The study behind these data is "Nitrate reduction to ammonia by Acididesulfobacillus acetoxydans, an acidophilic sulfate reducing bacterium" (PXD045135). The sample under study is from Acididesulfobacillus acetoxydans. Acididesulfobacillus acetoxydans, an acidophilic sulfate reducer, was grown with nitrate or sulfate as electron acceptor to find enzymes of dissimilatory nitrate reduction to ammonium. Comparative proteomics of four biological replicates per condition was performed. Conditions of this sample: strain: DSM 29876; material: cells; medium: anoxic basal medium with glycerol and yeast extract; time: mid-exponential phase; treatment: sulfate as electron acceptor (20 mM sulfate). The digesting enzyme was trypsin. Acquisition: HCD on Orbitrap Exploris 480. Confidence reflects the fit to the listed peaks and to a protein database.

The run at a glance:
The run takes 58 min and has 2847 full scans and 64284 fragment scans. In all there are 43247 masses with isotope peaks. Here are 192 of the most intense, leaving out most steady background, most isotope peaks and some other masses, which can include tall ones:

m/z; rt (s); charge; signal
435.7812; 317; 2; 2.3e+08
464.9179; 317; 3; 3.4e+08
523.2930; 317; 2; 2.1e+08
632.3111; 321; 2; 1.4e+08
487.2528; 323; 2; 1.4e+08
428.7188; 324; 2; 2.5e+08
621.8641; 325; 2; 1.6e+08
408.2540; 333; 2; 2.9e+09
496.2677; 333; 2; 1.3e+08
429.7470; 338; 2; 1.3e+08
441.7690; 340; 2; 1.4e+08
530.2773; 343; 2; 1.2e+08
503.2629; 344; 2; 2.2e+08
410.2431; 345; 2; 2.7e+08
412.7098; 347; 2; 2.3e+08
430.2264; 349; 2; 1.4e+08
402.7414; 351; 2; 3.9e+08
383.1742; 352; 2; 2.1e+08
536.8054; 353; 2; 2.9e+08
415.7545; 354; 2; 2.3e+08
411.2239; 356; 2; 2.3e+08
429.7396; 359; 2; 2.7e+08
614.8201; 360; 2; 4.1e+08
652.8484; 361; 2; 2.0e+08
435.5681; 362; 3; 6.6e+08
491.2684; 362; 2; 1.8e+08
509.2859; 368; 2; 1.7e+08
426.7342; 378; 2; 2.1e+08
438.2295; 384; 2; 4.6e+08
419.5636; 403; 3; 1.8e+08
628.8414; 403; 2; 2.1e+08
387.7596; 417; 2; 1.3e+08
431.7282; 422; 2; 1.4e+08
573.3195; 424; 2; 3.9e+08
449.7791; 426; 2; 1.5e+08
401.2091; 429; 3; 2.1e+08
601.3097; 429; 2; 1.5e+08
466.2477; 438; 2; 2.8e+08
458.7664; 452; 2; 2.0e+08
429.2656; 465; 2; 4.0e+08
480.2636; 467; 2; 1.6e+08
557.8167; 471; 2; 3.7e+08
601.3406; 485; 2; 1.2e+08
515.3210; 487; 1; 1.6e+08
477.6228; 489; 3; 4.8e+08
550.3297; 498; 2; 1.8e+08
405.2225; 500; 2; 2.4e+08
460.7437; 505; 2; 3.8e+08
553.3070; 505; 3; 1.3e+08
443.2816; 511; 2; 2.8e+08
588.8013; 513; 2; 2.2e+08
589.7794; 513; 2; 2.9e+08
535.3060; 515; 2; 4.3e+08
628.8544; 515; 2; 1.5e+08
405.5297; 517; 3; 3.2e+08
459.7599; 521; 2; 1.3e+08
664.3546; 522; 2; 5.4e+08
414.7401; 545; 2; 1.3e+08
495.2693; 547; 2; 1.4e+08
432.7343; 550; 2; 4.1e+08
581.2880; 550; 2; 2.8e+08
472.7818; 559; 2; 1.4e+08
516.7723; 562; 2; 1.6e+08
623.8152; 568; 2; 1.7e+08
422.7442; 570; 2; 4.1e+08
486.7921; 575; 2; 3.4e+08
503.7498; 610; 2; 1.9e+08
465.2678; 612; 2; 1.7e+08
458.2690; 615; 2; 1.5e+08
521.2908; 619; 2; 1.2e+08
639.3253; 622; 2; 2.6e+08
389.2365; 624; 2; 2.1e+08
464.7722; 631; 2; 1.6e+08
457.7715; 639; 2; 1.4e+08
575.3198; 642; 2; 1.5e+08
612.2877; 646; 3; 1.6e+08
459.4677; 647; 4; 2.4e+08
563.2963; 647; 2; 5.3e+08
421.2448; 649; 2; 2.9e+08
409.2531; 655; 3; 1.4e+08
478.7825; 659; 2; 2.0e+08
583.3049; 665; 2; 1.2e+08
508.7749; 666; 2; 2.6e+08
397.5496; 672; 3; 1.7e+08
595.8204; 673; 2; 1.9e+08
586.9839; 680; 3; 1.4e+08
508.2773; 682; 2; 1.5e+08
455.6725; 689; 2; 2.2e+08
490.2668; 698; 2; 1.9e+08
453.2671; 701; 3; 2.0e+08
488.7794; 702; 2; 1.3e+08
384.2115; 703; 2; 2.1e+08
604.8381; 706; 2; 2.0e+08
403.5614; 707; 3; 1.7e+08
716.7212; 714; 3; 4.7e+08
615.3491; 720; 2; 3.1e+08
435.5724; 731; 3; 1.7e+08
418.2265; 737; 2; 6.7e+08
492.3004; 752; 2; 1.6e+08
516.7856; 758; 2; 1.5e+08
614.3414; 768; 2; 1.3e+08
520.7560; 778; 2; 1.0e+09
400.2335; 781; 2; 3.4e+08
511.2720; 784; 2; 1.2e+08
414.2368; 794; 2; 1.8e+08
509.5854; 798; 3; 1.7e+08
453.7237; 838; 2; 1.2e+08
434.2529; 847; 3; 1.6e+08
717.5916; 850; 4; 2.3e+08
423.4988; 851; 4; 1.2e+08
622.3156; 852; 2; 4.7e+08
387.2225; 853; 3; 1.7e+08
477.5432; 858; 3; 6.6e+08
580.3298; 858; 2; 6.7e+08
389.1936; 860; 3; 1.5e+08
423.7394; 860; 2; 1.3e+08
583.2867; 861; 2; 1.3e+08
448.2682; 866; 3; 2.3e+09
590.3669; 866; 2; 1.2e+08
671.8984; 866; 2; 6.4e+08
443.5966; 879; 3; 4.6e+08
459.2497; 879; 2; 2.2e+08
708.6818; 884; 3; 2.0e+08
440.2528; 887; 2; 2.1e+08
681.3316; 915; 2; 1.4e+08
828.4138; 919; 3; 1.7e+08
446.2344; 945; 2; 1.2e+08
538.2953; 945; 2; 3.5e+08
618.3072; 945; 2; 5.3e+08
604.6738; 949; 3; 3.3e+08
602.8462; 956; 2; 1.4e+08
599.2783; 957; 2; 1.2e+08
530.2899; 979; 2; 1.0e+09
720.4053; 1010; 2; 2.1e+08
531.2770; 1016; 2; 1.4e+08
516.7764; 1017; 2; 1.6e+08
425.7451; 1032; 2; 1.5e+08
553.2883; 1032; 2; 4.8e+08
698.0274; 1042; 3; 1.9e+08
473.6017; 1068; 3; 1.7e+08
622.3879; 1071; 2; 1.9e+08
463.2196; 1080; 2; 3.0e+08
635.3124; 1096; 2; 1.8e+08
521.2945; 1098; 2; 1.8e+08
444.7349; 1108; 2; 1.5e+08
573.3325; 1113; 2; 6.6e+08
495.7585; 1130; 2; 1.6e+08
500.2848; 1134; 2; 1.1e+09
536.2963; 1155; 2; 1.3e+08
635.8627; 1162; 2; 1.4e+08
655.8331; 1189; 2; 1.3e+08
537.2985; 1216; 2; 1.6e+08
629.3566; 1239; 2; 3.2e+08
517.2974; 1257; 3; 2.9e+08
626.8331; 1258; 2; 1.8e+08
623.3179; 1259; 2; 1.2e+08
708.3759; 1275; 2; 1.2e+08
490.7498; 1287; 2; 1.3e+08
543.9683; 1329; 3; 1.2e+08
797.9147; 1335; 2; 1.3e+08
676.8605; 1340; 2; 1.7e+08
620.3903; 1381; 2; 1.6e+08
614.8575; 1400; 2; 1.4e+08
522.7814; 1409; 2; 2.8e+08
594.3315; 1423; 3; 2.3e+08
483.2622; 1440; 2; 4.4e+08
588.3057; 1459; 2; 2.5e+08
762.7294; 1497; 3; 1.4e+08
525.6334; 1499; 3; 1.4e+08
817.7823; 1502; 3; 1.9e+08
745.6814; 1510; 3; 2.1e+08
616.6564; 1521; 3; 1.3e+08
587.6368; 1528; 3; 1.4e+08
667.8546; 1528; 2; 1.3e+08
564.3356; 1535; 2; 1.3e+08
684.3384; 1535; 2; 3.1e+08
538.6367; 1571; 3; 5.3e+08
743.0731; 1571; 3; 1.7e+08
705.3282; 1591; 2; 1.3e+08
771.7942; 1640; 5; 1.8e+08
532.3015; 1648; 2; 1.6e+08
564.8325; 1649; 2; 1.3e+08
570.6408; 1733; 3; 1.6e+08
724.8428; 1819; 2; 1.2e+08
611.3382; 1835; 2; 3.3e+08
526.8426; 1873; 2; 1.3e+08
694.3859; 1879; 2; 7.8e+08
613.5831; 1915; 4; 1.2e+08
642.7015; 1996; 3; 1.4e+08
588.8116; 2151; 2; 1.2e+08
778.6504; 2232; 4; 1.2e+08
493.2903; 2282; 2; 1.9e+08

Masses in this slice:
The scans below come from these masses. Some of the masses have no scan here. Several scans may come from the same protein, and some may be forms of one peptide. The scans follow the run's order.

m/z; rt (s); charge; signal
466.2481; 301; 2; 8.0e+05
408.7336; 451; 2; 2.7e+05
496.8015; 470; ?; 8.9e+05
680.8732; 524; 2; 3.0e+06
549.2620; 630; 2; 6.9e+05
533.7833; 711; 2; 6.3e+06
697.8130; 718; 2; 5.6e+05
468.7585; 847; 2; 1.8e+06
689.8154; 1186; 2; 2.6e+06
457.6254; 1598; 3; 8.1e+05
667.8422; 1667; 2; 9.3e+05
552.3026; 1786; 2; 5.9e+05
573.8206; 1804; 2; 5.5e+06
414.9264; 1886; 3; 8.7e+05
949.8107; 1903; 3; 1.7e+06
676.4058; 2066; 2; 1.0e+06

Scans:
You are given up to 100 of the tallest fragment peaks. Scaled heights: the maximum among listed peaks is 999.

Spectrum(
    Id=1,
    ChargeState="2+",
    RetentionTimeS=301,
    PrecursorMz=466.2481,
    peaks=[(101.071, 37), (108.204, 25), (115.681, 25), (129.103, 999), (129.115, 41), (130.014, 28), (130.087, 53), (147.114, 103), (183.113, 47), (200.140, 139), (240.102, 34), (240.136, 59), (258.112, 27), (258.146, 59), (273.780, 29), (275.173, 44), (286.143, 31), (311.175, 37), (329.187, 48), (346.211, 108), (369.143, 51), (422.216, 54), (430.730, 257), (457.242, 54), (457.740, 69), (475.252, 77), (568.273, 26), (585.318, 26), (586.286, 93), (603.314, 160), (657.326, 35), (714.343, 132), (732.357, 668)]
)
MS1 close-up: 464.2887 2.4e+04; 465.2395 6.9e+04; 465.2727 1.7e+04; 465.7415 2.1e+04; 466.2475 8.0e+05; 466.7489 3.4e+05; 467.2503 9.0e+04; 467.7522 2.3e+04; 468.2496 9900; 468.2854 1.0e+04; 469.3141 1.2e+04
Peak identities: 147.114 = y1 +K, 275.173 = y2 +Q, 346.211 = y3 +A, 475.252 = y4 +E, 603.314 = y5 +Q, 732.357 = y6 +E, 430.730 = y7++ +K, 200.140 = b2 +AK, 329.187 = b3 +E, 457.242 = b4 +Q, 586.286 = b5 +E, 657.326 = b6 +A, 129.103 = y1-H2O, 130.087 = y1-NH3, 258.146 = y2-NH3, 714.343 = y6-H2O, 422.216 = y7-NH3++, 183.113 = b2-NH3, 311.175 = b3-H2O, 568.273 = b5-H2O, 457.740 = parent-NH3++, 258.112 = internal EQ, 101.071 = imm Q
First choice: AKEQEAQK
Certainty: confident
Protein: CRISPR-associated protein TM1802 (DEACI_0127, A0A8S0Y048)

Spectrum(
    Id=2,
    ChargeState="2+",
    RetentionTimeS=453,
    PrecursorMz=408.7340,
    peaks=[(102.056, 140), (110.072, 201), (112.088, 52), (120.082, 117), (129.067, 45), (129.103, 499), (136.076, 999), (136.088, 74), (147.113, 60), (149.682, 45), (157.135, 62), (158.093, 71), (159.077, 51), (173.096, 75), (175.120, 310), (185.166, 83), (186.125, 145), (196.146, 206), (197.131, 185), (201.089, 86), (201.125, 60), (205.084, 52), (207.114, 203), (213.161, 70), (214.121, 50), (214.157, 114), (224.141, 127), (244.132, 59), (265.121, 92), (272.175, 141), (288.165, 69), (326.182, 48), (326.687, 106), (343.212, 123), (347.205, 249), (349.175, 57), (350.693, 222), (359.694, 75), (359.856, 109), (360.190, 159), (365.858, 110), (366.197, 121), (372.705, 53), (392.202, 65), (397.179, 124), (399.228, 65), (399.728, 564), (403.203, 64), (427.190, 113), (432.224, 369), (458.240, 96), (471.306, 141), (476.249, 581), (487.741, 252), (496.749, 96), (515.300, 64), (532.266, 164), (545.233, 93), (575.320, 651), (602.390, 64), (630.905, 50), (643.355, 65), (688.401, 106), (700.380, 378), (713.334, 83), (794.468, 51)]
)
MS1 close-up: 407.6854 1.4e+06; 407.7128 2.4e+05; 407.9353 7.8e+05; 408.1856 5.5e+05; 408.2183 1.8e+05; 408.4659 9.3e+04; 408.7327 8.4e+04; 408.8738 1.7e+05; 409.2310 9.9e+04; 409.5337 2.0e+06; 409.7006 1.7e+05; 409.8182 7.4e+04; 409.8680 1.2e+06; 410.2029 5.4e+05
Peak identities: 175.120 = y1 +R, 347.205 = y3 +TA, 476.249 = y4 +E, 575.320 = y5 +V, 288.165 = y5++, 688.401 = y6 +L, 158.093 = y1-NH3, 458.240 = y4-H2O, 224.141 = b2-H2O, 214.157 = a2, 399.728 = parent-H2O++, 102.056 = imm E, 112.088 = imm R-NH3
First choice: QLVETAR
Certainty: confident
Protein: Peptidase M42, domain 2 (DEACI_2551, A0A8S0WZA5)
Likely co-fragmented peptide: YAEYGGDKAPR, 3+, precursor 409.53. Ions: 272.175 = y2, 343.212 = y3, 471.306 = y4, 643.355 = y6, 700.380 = y7

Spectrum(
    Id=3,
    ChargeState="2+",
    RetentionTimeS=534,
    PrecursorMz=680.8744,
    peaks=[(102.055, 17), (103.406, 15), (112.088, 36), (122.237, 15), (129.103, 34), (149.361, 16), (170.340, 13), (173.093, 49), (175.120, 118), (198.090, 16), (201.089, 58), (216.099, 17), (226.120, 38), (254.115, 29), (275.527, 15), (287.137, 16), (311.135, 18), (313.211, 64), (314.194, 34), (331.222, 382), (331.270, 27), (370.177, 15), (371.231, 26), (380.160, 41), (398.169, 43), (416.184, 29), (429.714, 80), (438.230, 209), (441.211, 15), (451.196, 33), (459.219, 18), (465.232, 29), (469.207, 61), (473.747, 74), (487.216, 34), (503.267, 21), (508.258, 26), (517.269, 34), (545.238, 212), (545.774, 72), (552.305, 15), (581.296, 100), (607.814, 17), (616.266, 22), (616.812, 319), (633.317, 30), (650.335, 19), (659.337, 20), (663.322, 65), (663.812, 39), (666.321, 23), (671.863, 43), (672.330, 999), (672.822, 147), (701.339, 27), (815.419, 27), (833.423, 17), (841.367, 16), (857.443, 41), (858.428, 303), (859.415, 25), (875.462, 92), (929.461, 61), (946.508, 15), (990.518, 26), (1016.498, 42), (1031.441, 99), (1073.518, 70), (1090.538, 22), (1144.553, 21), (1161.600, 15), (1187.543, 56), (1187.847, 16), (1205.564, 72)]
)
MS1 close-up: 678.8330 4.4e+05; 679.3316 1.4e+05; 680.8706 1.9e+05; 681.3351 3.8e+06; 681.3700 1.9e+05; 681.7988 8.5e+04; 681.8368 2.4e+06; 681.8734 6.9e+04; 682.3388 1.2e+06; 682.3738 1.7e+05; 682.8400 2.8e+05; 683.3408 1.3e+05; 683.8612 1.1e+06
Peak identities: 175.120 = y1 +R, 701.339 = b6, 859.415 = b8 +SA, 1073.518 = b10 +LT, 671.863 = parent-H2O++, 102.055 = imm E, 112.088 = imm R-NH3
First choice: LLDETESALTLR
Certainty: possible
Protein: Integrase (DEACI_0398, A0A8S0Y1V0), if the peptide is right
Likely co-fragmented peptide: EAAGSAPQFGDRR, 2+, precursor 681.34. Ions: 201.089 = b2, 331.222 = y2, 487.216 = b6, 503.267 = y4, 650.335 = y5, 1031.441 = b11, 1090.538 = y10, 1187.543 = b12

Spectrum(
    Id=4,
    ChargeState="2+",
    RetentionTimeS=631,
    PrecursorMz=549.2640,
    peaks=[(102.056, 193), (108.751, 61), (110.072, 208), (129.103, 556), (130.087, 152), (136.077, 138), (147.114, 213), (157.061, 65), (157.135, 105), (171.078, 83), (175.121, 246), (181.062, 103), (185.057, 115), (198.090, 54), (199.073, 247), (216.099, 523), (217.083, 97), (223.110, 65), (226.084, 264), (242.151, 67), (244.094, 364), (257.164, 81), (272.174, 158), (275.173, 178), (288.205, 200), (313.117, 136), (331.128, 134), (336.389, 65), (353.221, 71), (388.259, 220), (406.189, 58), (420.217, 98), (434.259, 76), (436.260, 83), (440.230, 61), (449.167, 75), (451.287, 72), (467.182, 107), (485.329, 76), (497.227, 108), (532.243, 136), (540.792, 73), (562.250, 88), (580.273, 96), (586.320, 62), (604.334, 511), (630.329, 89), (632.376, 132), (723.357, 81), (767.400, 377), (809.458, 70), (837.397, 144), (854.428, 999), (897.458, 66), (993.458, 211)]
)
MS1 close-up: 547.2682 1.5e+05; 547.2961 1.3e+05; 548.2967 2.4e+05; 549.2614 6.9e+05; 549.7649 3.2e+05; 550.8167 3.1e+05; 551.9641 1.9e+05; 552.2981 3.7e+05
Peak identities: 147.114 = y1 +K, 275.173 = y2 +Q, 388.259 = y3 +L, 604.334 = y5 +SE, 767.400 = y6 +Y, 854.428 = y7 +S, 244.094 = b2 +NE, 331.128 = b3 +S, 129.103 = y1-H2O, 130.087 = y1-NH3, 257.164 = y2-H2O, 586.320 = y5-H2O, 837.397 = y7-NH3, 226.084 = b2-H2O, 313.117 = b3-H2O, 216.099 = a2, 199.073 = internal ES-H2O, 217.083 = internal ES, 242.151 = internal LQ, 467.182 = internal ESYS, 102.056 = imm E, 136.077 = imm Y
First choice: NESYSELQK
Certainty: confident
Protein: HD/PDEase domain protein (DEACI_0302, A0A8S0XAC0)

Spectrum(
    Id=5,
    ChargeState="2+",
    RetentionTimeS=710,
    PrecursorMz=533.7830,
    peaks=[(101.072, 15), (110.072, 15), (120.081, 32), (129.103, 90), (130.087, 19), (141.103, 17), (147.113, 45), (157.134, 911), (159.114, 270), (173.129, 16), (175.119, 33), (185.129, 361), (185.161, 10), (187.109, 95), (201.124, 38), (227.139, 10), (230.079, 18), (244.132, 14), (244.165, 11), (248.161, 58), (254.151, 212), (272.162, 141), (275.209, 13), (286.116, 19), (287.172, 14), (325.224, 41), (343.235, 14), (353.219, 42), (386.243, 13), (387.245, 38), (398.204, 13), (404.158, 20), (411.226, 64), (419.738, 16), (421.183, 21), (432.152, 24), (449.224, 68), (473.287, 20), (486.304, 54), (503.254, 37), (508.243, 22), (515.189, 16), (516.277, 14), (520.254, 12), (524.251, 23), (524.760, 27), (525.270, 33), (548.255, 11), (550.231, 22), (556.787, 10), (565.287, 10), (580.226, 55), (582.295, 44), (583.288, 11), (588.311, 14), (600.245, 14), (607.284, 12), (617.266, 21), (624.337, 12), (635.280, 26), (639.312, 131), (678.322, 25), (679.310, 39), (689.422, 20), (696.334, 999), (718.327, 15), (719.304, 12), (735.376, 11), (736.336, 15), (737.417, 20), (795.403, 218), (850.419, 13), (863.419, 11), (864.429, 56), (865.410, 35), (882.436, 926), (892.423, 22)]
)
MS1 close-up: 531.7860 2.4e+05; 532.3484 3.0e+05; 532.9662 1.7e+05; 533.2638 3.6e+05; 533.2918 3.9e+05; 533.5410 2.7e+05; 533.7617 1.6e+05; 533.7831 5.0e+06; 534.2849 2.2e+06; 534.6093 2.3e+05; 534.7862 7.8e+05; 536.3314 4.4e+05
Peak identities: 147.113 = y1 +K, 248.161 = y2 +T, 411.226 = y3 +Y, 525.270 = y4 +N, 582.295 = y5 +G, 639.312 = y6 +G, 696.334 = y7 +G, 795.403 = y8 +V, 398.204 = y8++, 882.436 = y9 +S, 185.129 = b2 +AI, 272.162 = b3 +S, 129.103 = y1-H2O, 130.087 = y1-NH3, 508.243 = y4-NH3, 678.322 = y7-H2O, 679.310 = y7-NH3, 864.429 = y9-H2O, 865.410 = y9-NH3, 254.151 = b3-H2O, 353.219 = b4-H2O, 157.134 = a2, 244.165 = a3, 159.114 = internal SV-CO, 173.129 = internal IS-CO, 187.109 = internal SV, 201.124 = internal IS, 244.132 = internal SVG, 286.116 = internal GGGN
First choice: AISVGGGNYTK
Certainty: confident
Protein: UPF0251 protein DEACI_1021 (DEACI_1021, A0A8S0W262)

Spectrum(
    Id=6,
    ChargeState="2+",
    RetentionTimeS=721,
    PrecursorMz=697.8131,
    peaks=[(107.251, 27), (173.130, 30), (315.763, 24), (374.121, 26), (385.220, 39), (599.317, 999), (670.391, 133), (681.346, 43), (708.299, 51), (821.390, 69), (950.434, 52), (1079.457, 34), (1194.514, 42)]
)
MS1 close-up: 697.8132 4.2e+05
Peak identities: 708.299 = y5, 821.390 = y6 +L, 950.434 = y7 +E, 1079.457 = y8 +E, 1194.514 = y9 +D, 173.130 = a2
First choice: VTDEELEQM[Oxidation]ER
Certainty: confident
Protein: FCD domain protein (DEACI_0522, A0A8S0W1U0)

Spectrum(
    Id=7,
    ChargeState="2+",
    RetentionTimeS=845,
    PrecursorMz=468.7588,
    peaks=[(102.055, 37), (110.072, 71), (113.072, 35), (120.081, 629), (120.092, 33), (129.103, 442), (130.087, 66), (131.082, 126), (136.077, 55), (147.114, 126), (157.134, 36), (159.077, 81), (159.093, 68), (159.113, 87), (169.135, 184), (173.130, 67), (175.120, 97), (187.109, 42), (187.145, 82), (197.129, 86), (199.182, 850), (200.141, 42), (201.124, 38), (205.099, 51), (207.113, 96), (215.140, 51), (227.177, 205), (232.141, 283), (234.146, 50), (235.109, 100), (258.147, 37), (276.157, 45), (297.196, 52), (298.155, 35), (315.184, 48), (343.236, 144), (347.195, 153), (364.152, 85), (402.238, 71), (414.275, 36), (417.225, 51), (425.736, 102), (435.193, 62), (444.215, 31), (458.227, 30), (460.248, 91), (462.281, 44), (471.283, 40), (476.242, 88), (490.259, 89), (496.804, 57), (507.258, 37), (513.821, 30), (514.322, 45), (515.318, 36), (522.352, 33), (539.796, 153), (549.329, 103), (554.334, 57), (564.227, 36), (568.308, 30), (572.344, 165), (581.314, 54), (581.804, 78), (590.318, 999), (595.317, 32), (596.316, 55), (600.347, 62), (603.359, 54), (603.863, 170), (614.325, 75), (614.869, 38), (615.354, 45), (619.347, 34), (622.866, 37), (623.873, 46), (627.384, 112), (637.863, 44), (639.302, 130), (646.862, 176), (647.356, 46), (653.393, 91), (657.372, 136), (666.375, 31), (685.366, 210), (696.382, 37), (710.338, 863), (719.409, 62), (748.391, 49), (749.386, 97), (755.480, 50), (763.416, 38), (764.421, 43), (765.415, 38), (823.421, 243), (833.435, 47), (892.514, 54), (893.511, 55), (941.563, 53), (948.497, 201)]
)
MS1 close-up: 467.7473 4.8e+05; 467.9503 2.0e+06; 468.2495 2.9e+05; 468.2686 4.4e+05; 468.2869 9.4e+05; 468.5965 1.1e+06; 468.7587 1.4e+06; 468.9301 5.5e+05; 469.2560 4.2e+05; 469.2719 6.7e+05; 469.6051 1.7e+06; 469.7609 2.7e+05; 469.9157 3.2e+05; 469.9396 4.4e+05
Peak identities: 147.114 = y1 +K, 276.157 = y2 +E, 347.195 = y3 +A, 476.242 = y4 +E, 639.302 = y5 +Y, 710.338 = y6 +A, 823.421 = y7 +L, 227.177 = b2 +LL, 590.318 = b5 +AYE, 129.103 = y1-H2O, 130.087 = y1-NH3, 258.147 = y2-H2O, 458.227 = y4-H2O, 199.182 = a2, 460.248 = parent-NH3++, 364.152 = internal AYE, 435.193 = internal AYEA, 102.055 = imm E, 136.077 = imm Y
First choice: LLAYEAEK
Certainty: confident
Protein: CRISPR-associated protein TM1802 (DEACI_0127, A0A8S0Y048)
Likely co-fragmented peptide: ALRGESAFGTAPVK, 3+, precursor 468.60. Ions: 343.236 = y3, 414.275 = y4, 515.318 = y5, 572.344 = y6, 614.325 = b6, 685.366 = b7, 719.409 = y7

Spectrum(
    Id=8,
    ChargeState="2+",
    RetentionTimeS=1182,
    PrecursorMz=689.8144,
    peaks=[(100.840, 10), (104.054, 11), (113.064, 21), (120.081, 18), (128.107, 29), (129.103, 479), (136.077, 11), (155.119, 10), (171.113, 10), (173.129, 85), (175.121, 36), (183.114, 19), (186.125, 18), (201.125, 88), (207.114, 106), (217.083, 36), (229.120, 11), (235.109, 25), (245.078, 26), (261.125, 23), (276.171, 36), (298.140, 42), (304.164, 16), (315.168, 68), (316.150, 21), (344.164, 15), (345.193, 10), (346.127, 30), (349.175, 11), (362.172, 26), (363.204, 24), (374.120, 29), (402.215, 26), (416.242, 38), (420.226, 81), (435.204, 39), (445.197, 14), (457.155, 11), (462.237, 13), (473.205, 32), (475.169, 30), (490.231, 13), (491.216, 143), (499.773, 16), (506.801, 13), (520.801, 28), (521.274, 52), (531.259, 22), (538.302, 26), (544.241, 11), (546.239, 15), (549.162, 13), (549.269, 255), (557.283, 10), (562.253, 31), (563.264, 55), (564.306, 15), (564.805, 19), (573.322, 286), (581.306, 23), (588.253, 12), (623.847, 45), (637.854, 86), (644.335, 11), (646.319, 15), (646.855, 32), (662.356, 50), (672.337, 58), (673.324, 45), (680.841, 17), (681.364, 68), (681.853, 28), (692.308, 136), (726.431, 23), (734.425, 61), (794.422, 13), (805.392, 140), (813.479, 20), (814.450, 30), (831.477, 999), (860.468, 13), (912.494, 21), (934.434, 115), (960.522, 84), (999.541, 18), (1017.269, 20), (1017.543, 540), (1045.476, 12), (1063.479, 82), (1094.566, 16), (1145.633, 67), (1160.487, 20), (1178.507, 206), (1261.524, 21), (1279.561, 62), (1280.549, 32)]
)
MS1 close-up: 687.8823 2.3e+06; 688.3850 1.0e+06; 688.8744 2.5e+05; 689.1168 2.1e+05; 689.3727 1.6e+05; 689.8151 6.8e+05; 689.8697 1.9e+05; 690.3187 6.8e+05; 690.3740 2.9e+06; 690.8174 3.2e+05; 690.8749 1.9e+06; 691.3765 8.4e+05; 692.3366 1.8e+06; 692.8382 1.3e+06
Relative to scan 6, the neutral mass is about 16.00 Da lighter. Moved by the same mass: that scan's y5 to 692.308, y6 to 805.392, y7 to 934.434, y8 to 1063.479, y9 to 1178.507.
Peak identities: 175.121 = y1 +R, 304.164 = y2 +E, 435.204 = y3 +M, 563.264 = y4 +Q, 692.308 = y5 +E, 805.392 = y6 +L, 934.434 = y7 +E, 1063.479 = y8 +E, 1178.507 = y9 +D, 1279.561 = y10 +T, 201.125 = b2 +VT, 316.150 = b3 +D, 445.197 = b4 +E, 546.239 = y4-NH3, 1045.476 = y8-H2O, 1160.487 = y9-H2O, 183.114 = b2-H2O, 298.140 = b3-H2O, 173.129 = a2, 346.127 = internal TDE, 374.120 = internal DEE, 475.169 = internal TDEE, 104.054 = imm M
First choice: VTDEELEQMER
Certainty: confident
Protein: FCD domain protein (DEACI_0522, A0A8S0W1U0)
Likely co-fragmented peptide: SFKGEPPVRYLS, 2+, precursor 690.37. Ions: 235.109 = b2, 363.204 = b3, 420.226 = b4, 538.302 = y4, 549.269 = b5, 646.319 = b6, 734.425 = y6, 831.477 = y7, 960.522 = y8, 1017.543 = y9, 1145.633 = y10

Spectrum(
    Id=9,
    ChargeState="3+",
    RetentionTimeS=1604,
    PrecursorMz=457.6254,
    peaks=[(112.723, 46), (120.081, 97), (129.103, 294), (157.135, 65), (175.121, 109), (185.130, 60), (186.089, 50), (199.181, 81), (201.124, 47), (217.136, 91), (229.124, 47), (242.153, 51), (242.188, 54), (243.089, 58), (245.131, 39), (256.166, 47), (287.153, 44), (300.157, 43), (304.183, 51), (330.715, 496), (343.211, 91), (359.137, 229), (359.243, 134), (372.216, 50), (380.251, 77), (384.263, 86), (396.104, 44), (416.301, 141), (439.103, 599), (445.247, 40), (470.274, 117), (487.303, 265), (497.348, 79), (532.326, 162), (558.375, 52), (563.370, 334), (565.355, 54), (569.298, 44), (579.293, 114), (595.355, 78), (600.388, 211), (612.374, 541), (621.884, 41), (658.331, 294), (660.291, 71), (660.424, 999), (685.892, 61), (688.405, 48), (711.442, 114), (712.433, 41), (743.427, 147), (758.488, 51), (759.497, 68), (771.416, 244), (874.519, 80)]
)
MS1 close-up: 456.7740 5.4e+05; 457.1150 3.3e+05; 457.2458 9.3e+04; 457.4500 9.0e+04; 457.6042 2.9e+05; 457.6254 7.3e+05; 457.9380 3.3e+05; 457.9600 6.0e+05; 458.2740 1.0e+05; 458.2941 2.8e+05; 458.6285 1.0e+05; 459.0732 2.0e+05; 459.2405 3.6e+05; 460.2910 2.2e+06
Peak identities: 416.301 = y3 +LRK, 563.370 = y4 +F, 660.424 = y5 +P, 330.715 = y5++, 759.497 = y6 +V, 380.251 = y6++, 874.519 = y7 +D, 621.884 = y11++, 242.188 = b2 +KL, 384.263 = b4 +AA, 497.348 = b5 +I, 612.374 = b6 +D, 711.442 = b7 +V, 129.103 = y1-H2O, 595.355 = b6-NH3, 157.135 = internal LA-CO, 185.130 = internal LA, 217.136 = internal PF-CO, 245.131 = internal PF, 256.166 = internal LAA, 300.157 = internal AID, 120.081 = imm F
First choice: KLAAIDVPFLRK
Certainty: confident
Protein: HD/PDEase domain protein (DEACI_0302, A0A8S0XAC0)
Likely co-fragmented peptide: FRPEAGILQLAR, 3+, precursor 457.60. Ions: 175.121 = y1, 359.243 = y3, 487.303 = y4, 600.388 = y5, 658.331 = b6, 771.416 = b7

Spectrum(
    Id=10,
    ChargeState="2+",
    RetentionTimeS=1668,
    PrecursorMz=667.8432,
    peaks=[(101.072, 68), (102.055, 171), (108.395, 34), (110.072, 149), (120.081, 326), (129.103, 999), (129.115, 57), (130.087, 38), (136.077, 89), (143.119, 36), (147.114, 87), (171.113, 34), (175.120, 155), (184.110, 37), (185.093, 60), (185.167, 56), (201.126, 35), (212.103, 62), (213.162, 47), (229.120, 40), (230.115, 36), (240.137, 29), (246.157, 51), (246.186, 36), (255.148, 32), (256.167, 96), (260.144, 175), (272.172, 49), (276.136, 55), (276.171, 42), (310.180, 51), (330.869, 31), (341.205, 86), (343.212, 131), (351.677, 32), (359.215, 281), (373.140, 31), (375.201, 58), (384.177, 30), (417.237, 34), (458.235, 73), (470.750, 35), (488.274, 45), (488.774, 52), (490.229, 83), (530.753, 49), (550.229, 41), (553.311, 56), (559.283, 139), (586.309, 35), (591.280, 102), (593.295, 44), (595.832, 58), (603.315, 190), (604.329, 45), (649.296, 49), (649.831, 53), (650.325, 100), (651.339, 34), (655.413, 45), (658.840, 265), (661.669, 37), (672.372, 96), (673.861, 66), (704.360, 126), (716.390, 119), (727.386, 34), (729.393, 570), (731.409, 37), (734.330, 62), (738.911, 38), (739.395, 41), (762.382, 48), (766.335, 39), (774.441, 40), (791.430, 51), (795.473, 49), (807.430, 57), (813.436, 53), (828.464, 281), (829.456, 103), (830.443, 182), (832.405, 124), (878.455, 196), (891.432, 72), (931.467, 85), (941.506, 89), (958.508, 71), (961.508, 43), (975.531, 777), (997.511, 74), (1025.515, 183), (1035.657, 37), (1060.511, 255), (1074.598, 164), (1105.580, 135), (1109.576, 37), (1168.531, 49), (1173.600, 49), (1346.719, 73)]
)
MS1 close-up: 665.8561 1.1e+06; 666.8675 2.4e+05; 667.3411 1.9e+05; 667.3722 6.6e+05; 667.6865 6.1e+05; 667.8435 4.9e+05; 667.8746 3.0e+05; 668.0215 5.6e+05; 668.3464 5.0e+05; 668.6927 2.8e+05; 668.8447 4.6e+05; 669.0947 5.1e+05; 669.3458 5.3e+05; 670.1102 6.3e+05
Peak identities: 175.120 = y1 +R, 246.157 = y2 +A, 375.201 = y3 +E, 490.229 = y4 +D, 603.315 = y5 +I, 716.390 = y6 +I, 830.443 = y7 +N, 958.508 = y8 +Q, 1105.580 = y9 +F, 230.115 = b2 +QT, 470.750 = y8-H2O++, 212.103 = b2-H2O, 101.072 = a1, 658.840 = parent-H2O++, 102.055 = imm E, 120.081 = imm F, 129.115 = imm R
First choice: QTFQNIIDEAR
Certainty: confident
Protein: UPF0251 protein DEACI_1021 (DEACI_1021, A0A8S0W262)
Likely co-fragmented peptide: RYDDVLEFEKLSAEER, 3+, precursor 667.00. Ions: 550.229 = b4, 591.280 = y5, 649.296 = b5, 704.360 = y6, 762.382 = b6, 891.432 = b7, 961.508 = y8

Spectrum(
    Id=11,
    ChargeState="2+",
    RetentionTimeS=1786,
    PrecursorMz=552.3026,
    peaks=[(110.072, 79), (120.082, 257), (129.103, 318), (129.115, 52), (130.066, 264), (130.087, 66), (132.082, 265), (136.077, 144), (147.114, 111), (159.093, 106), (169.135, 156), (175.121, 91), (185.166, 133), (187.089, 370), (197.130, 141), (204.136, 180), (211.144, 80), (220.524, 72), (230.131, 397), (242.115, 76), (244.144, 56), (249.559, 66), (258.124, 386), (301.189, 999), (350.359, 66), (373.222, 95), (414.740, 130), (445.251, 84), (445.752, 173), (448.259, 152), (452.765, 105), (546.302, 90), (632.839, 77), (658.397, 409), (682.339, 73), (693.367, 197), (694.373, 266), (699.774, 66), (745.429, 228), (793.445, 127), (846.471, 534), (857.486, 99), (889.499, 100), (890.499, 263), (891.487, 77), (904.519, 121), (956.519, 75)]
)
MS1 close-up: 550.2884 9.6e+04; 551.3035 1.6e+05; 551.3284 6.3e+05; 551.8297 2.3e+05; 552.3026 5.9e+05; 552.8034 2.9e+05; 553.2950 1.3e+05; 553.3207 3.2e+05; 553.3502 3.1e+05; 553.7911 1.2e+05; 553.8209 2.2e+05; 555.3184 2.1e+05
Peak identities: 147.114 = y1 +K, 204.136 = y2 +G, 301.189 = y3 +P, 448.259 = y4 +F, 658.397 = y6 +PL, 745.429 = y7 +S, 373.222 = y7++, 846.471 = y8 +T, 258.124 = b2 +AW, 129.103 = y1-H2O, 130.087 = y1-NH3, 414.740 = y8-H2O++, 230.131 = a2, 211.144 = internal PL, 120.082 = imm F, 159.093 = imm W
First choice: AWTSPLFPGK
Certainty: confident
Protein: CRISPR-associated protein TM1802 (DEACI_0127, A0A8S0Y048)

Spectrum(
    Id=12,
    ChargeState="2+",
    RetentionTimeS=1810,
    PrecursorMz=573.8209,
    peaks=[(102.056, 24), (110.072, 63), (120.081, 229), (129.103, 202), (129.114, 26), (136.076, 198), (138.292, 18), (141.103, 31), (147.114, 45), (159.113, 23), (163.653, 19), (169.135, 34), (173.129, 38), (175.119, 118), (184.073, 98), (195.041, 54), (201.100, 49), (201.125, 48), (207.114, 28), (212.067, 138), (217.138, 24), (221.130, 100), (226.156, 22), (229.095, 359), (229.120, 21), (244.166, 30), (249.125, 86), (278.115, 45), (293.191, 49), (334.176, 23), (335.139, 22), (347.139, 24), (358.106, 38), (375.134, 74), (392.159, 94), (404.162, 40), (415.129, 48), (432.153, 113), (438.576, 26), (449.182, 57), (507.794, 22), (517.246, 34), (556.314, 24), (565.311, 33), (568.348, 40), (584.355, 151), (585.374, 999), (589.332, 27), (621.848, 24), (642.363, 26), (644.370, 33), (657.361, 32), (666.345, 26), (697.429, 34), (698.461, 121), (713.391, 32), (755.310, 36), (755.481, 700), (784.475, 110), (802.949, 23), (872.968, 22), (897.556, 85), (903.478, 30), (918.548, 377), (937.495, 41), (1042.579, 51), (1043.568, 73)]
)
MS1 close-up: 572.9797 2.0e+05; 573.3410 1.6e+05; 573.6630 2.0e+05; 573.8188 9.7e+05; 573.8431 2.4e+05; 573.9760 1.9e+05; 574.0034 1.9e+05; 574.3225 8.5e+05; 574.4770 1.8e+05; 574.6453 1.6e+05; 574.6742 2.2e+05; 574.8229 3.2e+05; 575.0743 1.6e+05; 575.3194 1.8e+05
Peak identities: 175.119 = y1 +R, 585.374 = y5, 293.191 = y5++, 698.461 = y6 +L, 755.481 = y7 +G, 918.548 = y8 +Y, 229.095 = b2 +NN, 392.159 = b3 +Y, 449.182 = b4 +G, 568.348 = y5-NH3, 507.794 = y9-H2O++, 212.067 = b2-NH3, 375.134 = b3-NH3, 432.153 = b4-NH3, 201.100 = a2, 565.311 = parent-NH3++, 173.129 = internal SL-CO, 201.125 = internal SL, 278.115 = internal NY, 334.176 = internal YGL, 335.139 = internal NYG, 129.114 = imm R, 136.076 = imm Y
First choice: NNYGLPSLLR
Certainty: confident
Protein: UPF0272 protein DICTH 1434 (DEACI_2547, A0A8S0XXN3)

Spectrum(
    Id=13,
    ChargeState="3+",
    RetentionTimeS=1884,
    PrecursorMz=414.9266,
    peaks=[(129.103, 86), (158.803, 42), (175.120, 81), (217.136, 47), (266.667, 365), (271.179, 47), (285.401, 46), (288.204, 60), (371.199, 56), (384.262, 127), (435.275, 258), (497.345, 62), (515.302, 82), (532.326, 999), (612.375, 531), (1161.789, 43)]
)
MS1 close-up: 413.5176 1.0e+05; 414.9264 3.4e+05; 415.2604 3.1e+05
Compared with scan 9, the neutral mass is about 128.10 Da lighter. Recurring here: scan 9's b4, b5 and b6. Moved by the same mass, divided by the ion's charge: scan 9's y3 to 288.204 (y2 here), y4 to 435.275 (y3 here), y5 to 532.326 (y4 here), y5++ to 266.667 (y4++ here).
Peak identities: 175.120 = y1 +R, 288.204 = y2 +L, 435.275 = y3 +F, 532.326 = y4 +P, 266.667 = y4++, 384.262 = b4, 497.345 = b5 +I, 612.375 = b6 +D, 271.179 = y2-NH3, 515.302 = y4-NH3
First choice: KLAAIDVPFLR
Certainty: confident
Protein: HD/PDEase domain protein (DEACI_0302, A0A8S0XAC0)

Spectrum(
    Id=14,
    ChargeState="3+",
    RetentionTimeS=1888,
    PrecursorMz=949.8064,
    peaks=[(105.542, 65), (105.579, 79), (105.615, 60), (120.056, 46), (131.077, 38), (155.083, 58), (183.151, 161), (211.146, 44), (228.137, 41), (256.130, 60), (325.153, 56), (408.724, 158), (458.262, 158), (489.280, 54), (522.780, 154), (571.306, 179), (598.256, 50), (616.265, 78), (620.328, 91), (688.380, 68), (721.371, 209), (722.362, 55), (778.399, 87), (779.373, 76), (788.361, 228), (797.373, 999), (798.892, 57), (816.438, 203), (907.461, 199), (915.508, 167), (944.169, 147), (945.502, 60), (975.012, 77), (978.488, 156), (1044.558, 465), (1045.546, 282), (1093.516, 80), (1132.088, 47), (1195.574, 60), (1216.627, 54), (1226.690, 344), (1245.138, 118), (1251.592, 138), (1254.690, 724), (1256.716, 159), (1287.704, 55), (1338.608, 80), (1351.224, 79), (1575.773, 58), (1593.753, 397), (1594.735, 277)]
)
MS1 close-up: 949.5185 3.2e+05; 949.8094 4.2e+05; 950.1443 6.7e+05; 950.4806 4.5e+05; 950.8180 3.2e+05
Peak identities: 489.280 = y4, 620.328 = y5 +M, 721.371 = y6 +T, 978.488 = y8 +AW, 1093.516 = y9 +D, 1251.592 = y11 +GT, 1338.608 = y12 +S, 1593.753 = y15 +PGT, 797.373 = y15++, 688.380 = b6, 816.438 = b7 +Q, 408.724 = b7++, 915.508 = b8 +V, 458.262 = b8++, 1044.558 = b9 +E, 522.780 = b9++, 571.306 = b10++ +P, 1254.690 = b11 +I, 1226.690 = a11, 155.083 = internal PG, 183.151 = internal LP-CO, 211.146 = internal LP, 228.137 = internal QV, 256.130 = internal PGT
First choice: SARLPYQVEPIPGTSGTDAWTMQVSR
Certainty: probable
Protein: Peptidase M42, domain 2 (DEACI_2551, A0A8S0WZA5)

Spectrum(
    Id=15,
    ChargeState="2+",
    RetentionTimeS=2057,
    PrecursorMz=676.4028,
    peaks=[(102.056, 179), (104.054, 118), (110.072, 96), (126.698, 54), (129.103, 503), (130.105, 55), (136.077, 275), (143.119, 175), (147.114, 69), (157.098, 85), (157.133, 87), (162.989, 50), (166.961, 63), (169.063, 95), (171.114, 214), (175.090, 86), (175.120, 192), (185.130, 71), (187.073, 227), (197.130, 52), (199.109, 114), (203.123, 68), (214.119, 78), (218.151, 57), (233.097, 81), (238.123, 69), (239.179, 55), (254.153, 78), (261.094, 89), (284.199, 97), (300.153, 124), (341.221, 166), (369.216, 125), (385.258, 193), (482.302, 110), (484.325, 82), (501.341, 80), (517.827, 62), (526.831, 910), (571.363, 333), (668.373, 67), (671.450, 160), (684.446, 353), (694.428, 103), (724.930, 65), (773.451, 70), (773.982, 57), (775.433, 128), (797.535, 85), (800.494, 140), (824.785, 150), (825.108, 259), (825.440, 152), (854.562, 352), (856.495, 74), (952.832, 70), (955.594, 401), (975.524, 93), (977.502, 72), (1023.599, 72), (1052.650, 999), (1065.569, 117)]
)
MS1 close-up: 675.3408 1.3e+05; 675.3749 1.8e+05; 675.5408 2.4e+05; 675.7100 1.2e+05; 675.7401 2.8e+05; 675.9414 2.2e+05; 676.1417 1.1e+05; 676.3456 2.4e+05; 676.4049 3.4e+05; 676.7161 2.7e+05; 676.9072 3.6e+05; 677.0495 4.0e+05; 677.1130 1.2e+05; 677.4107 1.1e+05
Peak identities: 175.120 = y1 +R, 385.258 = y3 +PL, 484.325 = y4 +V, 571.363 = y5 +S, 684.446 = y6 +L, 797.535 = y7 +L, 854.562 = y8 +G, 955.594 = y9 +T, 1052.650 = y10 +P, 526.831 = y10++, 187.073 = b2 +EG, 300.153 = b3 +I, 668.373 = b7, 517.827 = y10-H2O++, 169.063 = b2-H2O, 102.056 = a1, 143.119 = internal GI-CO, 171.114 = internal GI, 197.130 = internal VP, 199.109 = internal PT, 284.199 = internal GLL, 369.216 = internal GIPT, 482.302 = internal PTGLL
First choice: EGIPTGLLSVPLR
Certainty: confident
Protein: Peptidase M42, domain 2 (DEACI_2551, A0A8S0WZA5)
Likely co-fragmented peptide: KPLLGNAAEGNYEAVVALAK, 3+, precursor 676.72. Ions: 147.114 = y1, 218.151 = y2, 501.341 = y5, 671.450 = y7, 694.428 = b7, 800.494 = y8

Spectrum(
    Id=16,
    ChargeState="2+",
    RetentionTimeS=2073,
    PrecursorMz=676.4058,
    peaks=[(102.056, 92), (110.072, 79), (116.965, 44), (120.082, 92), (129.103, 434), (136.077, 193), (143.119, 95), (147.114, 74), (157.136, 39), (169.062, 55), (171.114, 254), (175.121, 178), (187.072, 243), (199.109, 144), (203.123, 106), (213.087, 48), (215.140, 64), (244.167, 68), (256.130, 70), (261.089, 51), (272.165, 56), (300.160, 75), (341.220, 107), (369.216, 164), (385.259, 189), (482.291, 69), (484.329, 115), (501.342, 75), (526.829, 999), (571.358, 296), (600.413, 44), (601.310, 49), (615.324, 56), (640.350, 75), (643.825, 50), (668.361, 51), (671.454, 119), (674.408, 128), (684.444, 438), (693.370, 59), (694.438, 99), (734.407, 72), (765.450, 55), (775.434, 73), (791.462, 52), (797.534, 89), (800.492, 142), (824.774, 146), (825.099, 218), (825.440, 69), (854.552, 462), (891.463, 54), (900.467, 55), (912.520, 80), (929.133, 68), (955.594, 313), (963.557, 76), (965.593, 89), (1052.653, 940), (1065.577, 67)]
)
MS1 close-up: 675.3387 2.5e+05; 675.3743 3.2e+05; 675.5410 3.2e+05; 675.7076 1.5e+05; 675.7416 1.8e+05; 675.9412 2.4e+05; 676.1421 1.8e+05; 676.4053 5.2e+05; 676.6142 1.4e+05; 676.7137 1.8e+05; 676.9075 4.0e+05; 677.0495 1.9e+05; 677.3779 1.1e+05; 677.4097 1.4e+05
Same precursor as scan 15 and at about the same time. Shared peaks include scan 15's y4, y5, y6, y7, y8, y9, y10 and y10++.
Peak identities: 175.121 = y1 +R, 385.259 = y3 +PL, 484.329 = y4 +V, 571.358 = y5 +S, 684.444 = y6 +L, 797.534 = y7 +L, 854.552 = y8 +G, 955.594 = y9 +T, 1052.653 = y10 +P, 526.829 = y10++, 187.072 = b2 +EG, 300.160 = b3 +I, 668.361 = b7, 169.062 = b2-H2O, 102.056 = a1, 272.165 = a3, 143.119 = internal GI-CO, 171.114 = internal GI, 199.109 = internal PT, 256.130 = internal PTG, 369.216 = internal GIPT
First choice: EGIPTGLLSVPLR
Certainty: confident
Protein: Peptidase M42, domain 2 (DEACI_2551, A0A8S0WZA5)
Likely co-fragmented peptide: KPLLGNAAEGNYEAVVALAK, 3+, precursor 676.72. Ions: 147.114 = y1, 501.342 = y5, 600.413 = y6, 671.454 = y7, 800.492 = y8, 963.557 = y9, 1065.577 = b11

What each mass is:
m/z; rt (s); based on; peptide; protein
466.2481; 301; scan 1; AKEQEAQK; CRISPR-associated protein TM1802 (A0A8S0Y048)
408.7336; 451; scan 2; QLVETAR; Peptidase M42, domain 2 (A0A8S0WZA5)
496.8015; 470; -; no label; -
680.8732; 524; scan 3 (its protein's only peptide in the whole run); LLDETESALTLR (uncertain); Integrase (A0A8S0Y1V0), if the peptide is right (rests on one peptide)
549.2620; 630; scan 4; NESYSELQK; HD/PDEase domain protein (A0A8S0XAC0)
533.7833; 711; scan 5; AISVGGGNYTK; UPF0251 protein DEACI_1021 (A0A8S0W262)
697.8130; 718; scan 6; VTDEELEQM[Oxidation]ER; FCD domain protein (A0A8S0W1U0)
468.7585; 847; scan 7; LLAYEAEK; CRISPR-associated protein TM1802 (A0A8S0Y048)
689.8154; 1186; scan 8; VTDEELEQMER; FCD domain protein (A0A8S0W1U0)
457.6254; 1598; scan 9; KLAAIDVPFLRK; HD/PDEase domain protein (A0A8S0XAC0)
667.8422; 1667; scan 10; QTFQNIIDEAR; UPF0251 protein DEACI_1021 (A0A8S0W262)
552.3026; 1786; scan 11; AWTSPLFPGK; CRISPR-associated protein TM1802 (A0A8S0Y048)
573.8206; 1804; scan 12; NNYGLPSLLR; UPF0272 protein DICTH 1434 (A0A8S0XXN3)
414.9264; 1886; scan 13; KLAAIDVPFLR; HD/PDEase domain protein (A0A8S0XAC0)
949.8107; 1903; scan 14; SARLPYQVEPIPGTSGTDAWTMQVSR; Peptidase M42, domain 2 (A0A8S0WZA5)
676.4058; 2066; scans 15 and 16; EGIPTGLLSVPLR; Peptidase M42, domain 2 (A0A8S0WZA5)

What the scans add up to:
- Scans 1, 7 and 11: 3 peptides of CRISPR-associated protein TM1802 (DEACI_0127, A0A8S0Y048). These scans cover residues 412-421, 625-632 and 680-687 of its 687 residues.
- Scans 2, 14, 15 and 16: 3 peptides of Peptidase M42, domain 2 (DEACI_2551, A0A8S0WZA5). These scans cover residues 269-314 of its 352 residues.
- Scans 4, 9 and 13: 3 peptides of HD/PDEase domain protein (DEACI_0302, A0A8S0XAC0). These scans cover residues 5-13 and 127-138 of its 184 residues.
- Scans 5 and 10: 2 peptides of UPF0251 protein DEACI_1021 (DEACI_1021, A0A8S0W262). These scans cover residues 65-75 and 87-97 of its 162 residues.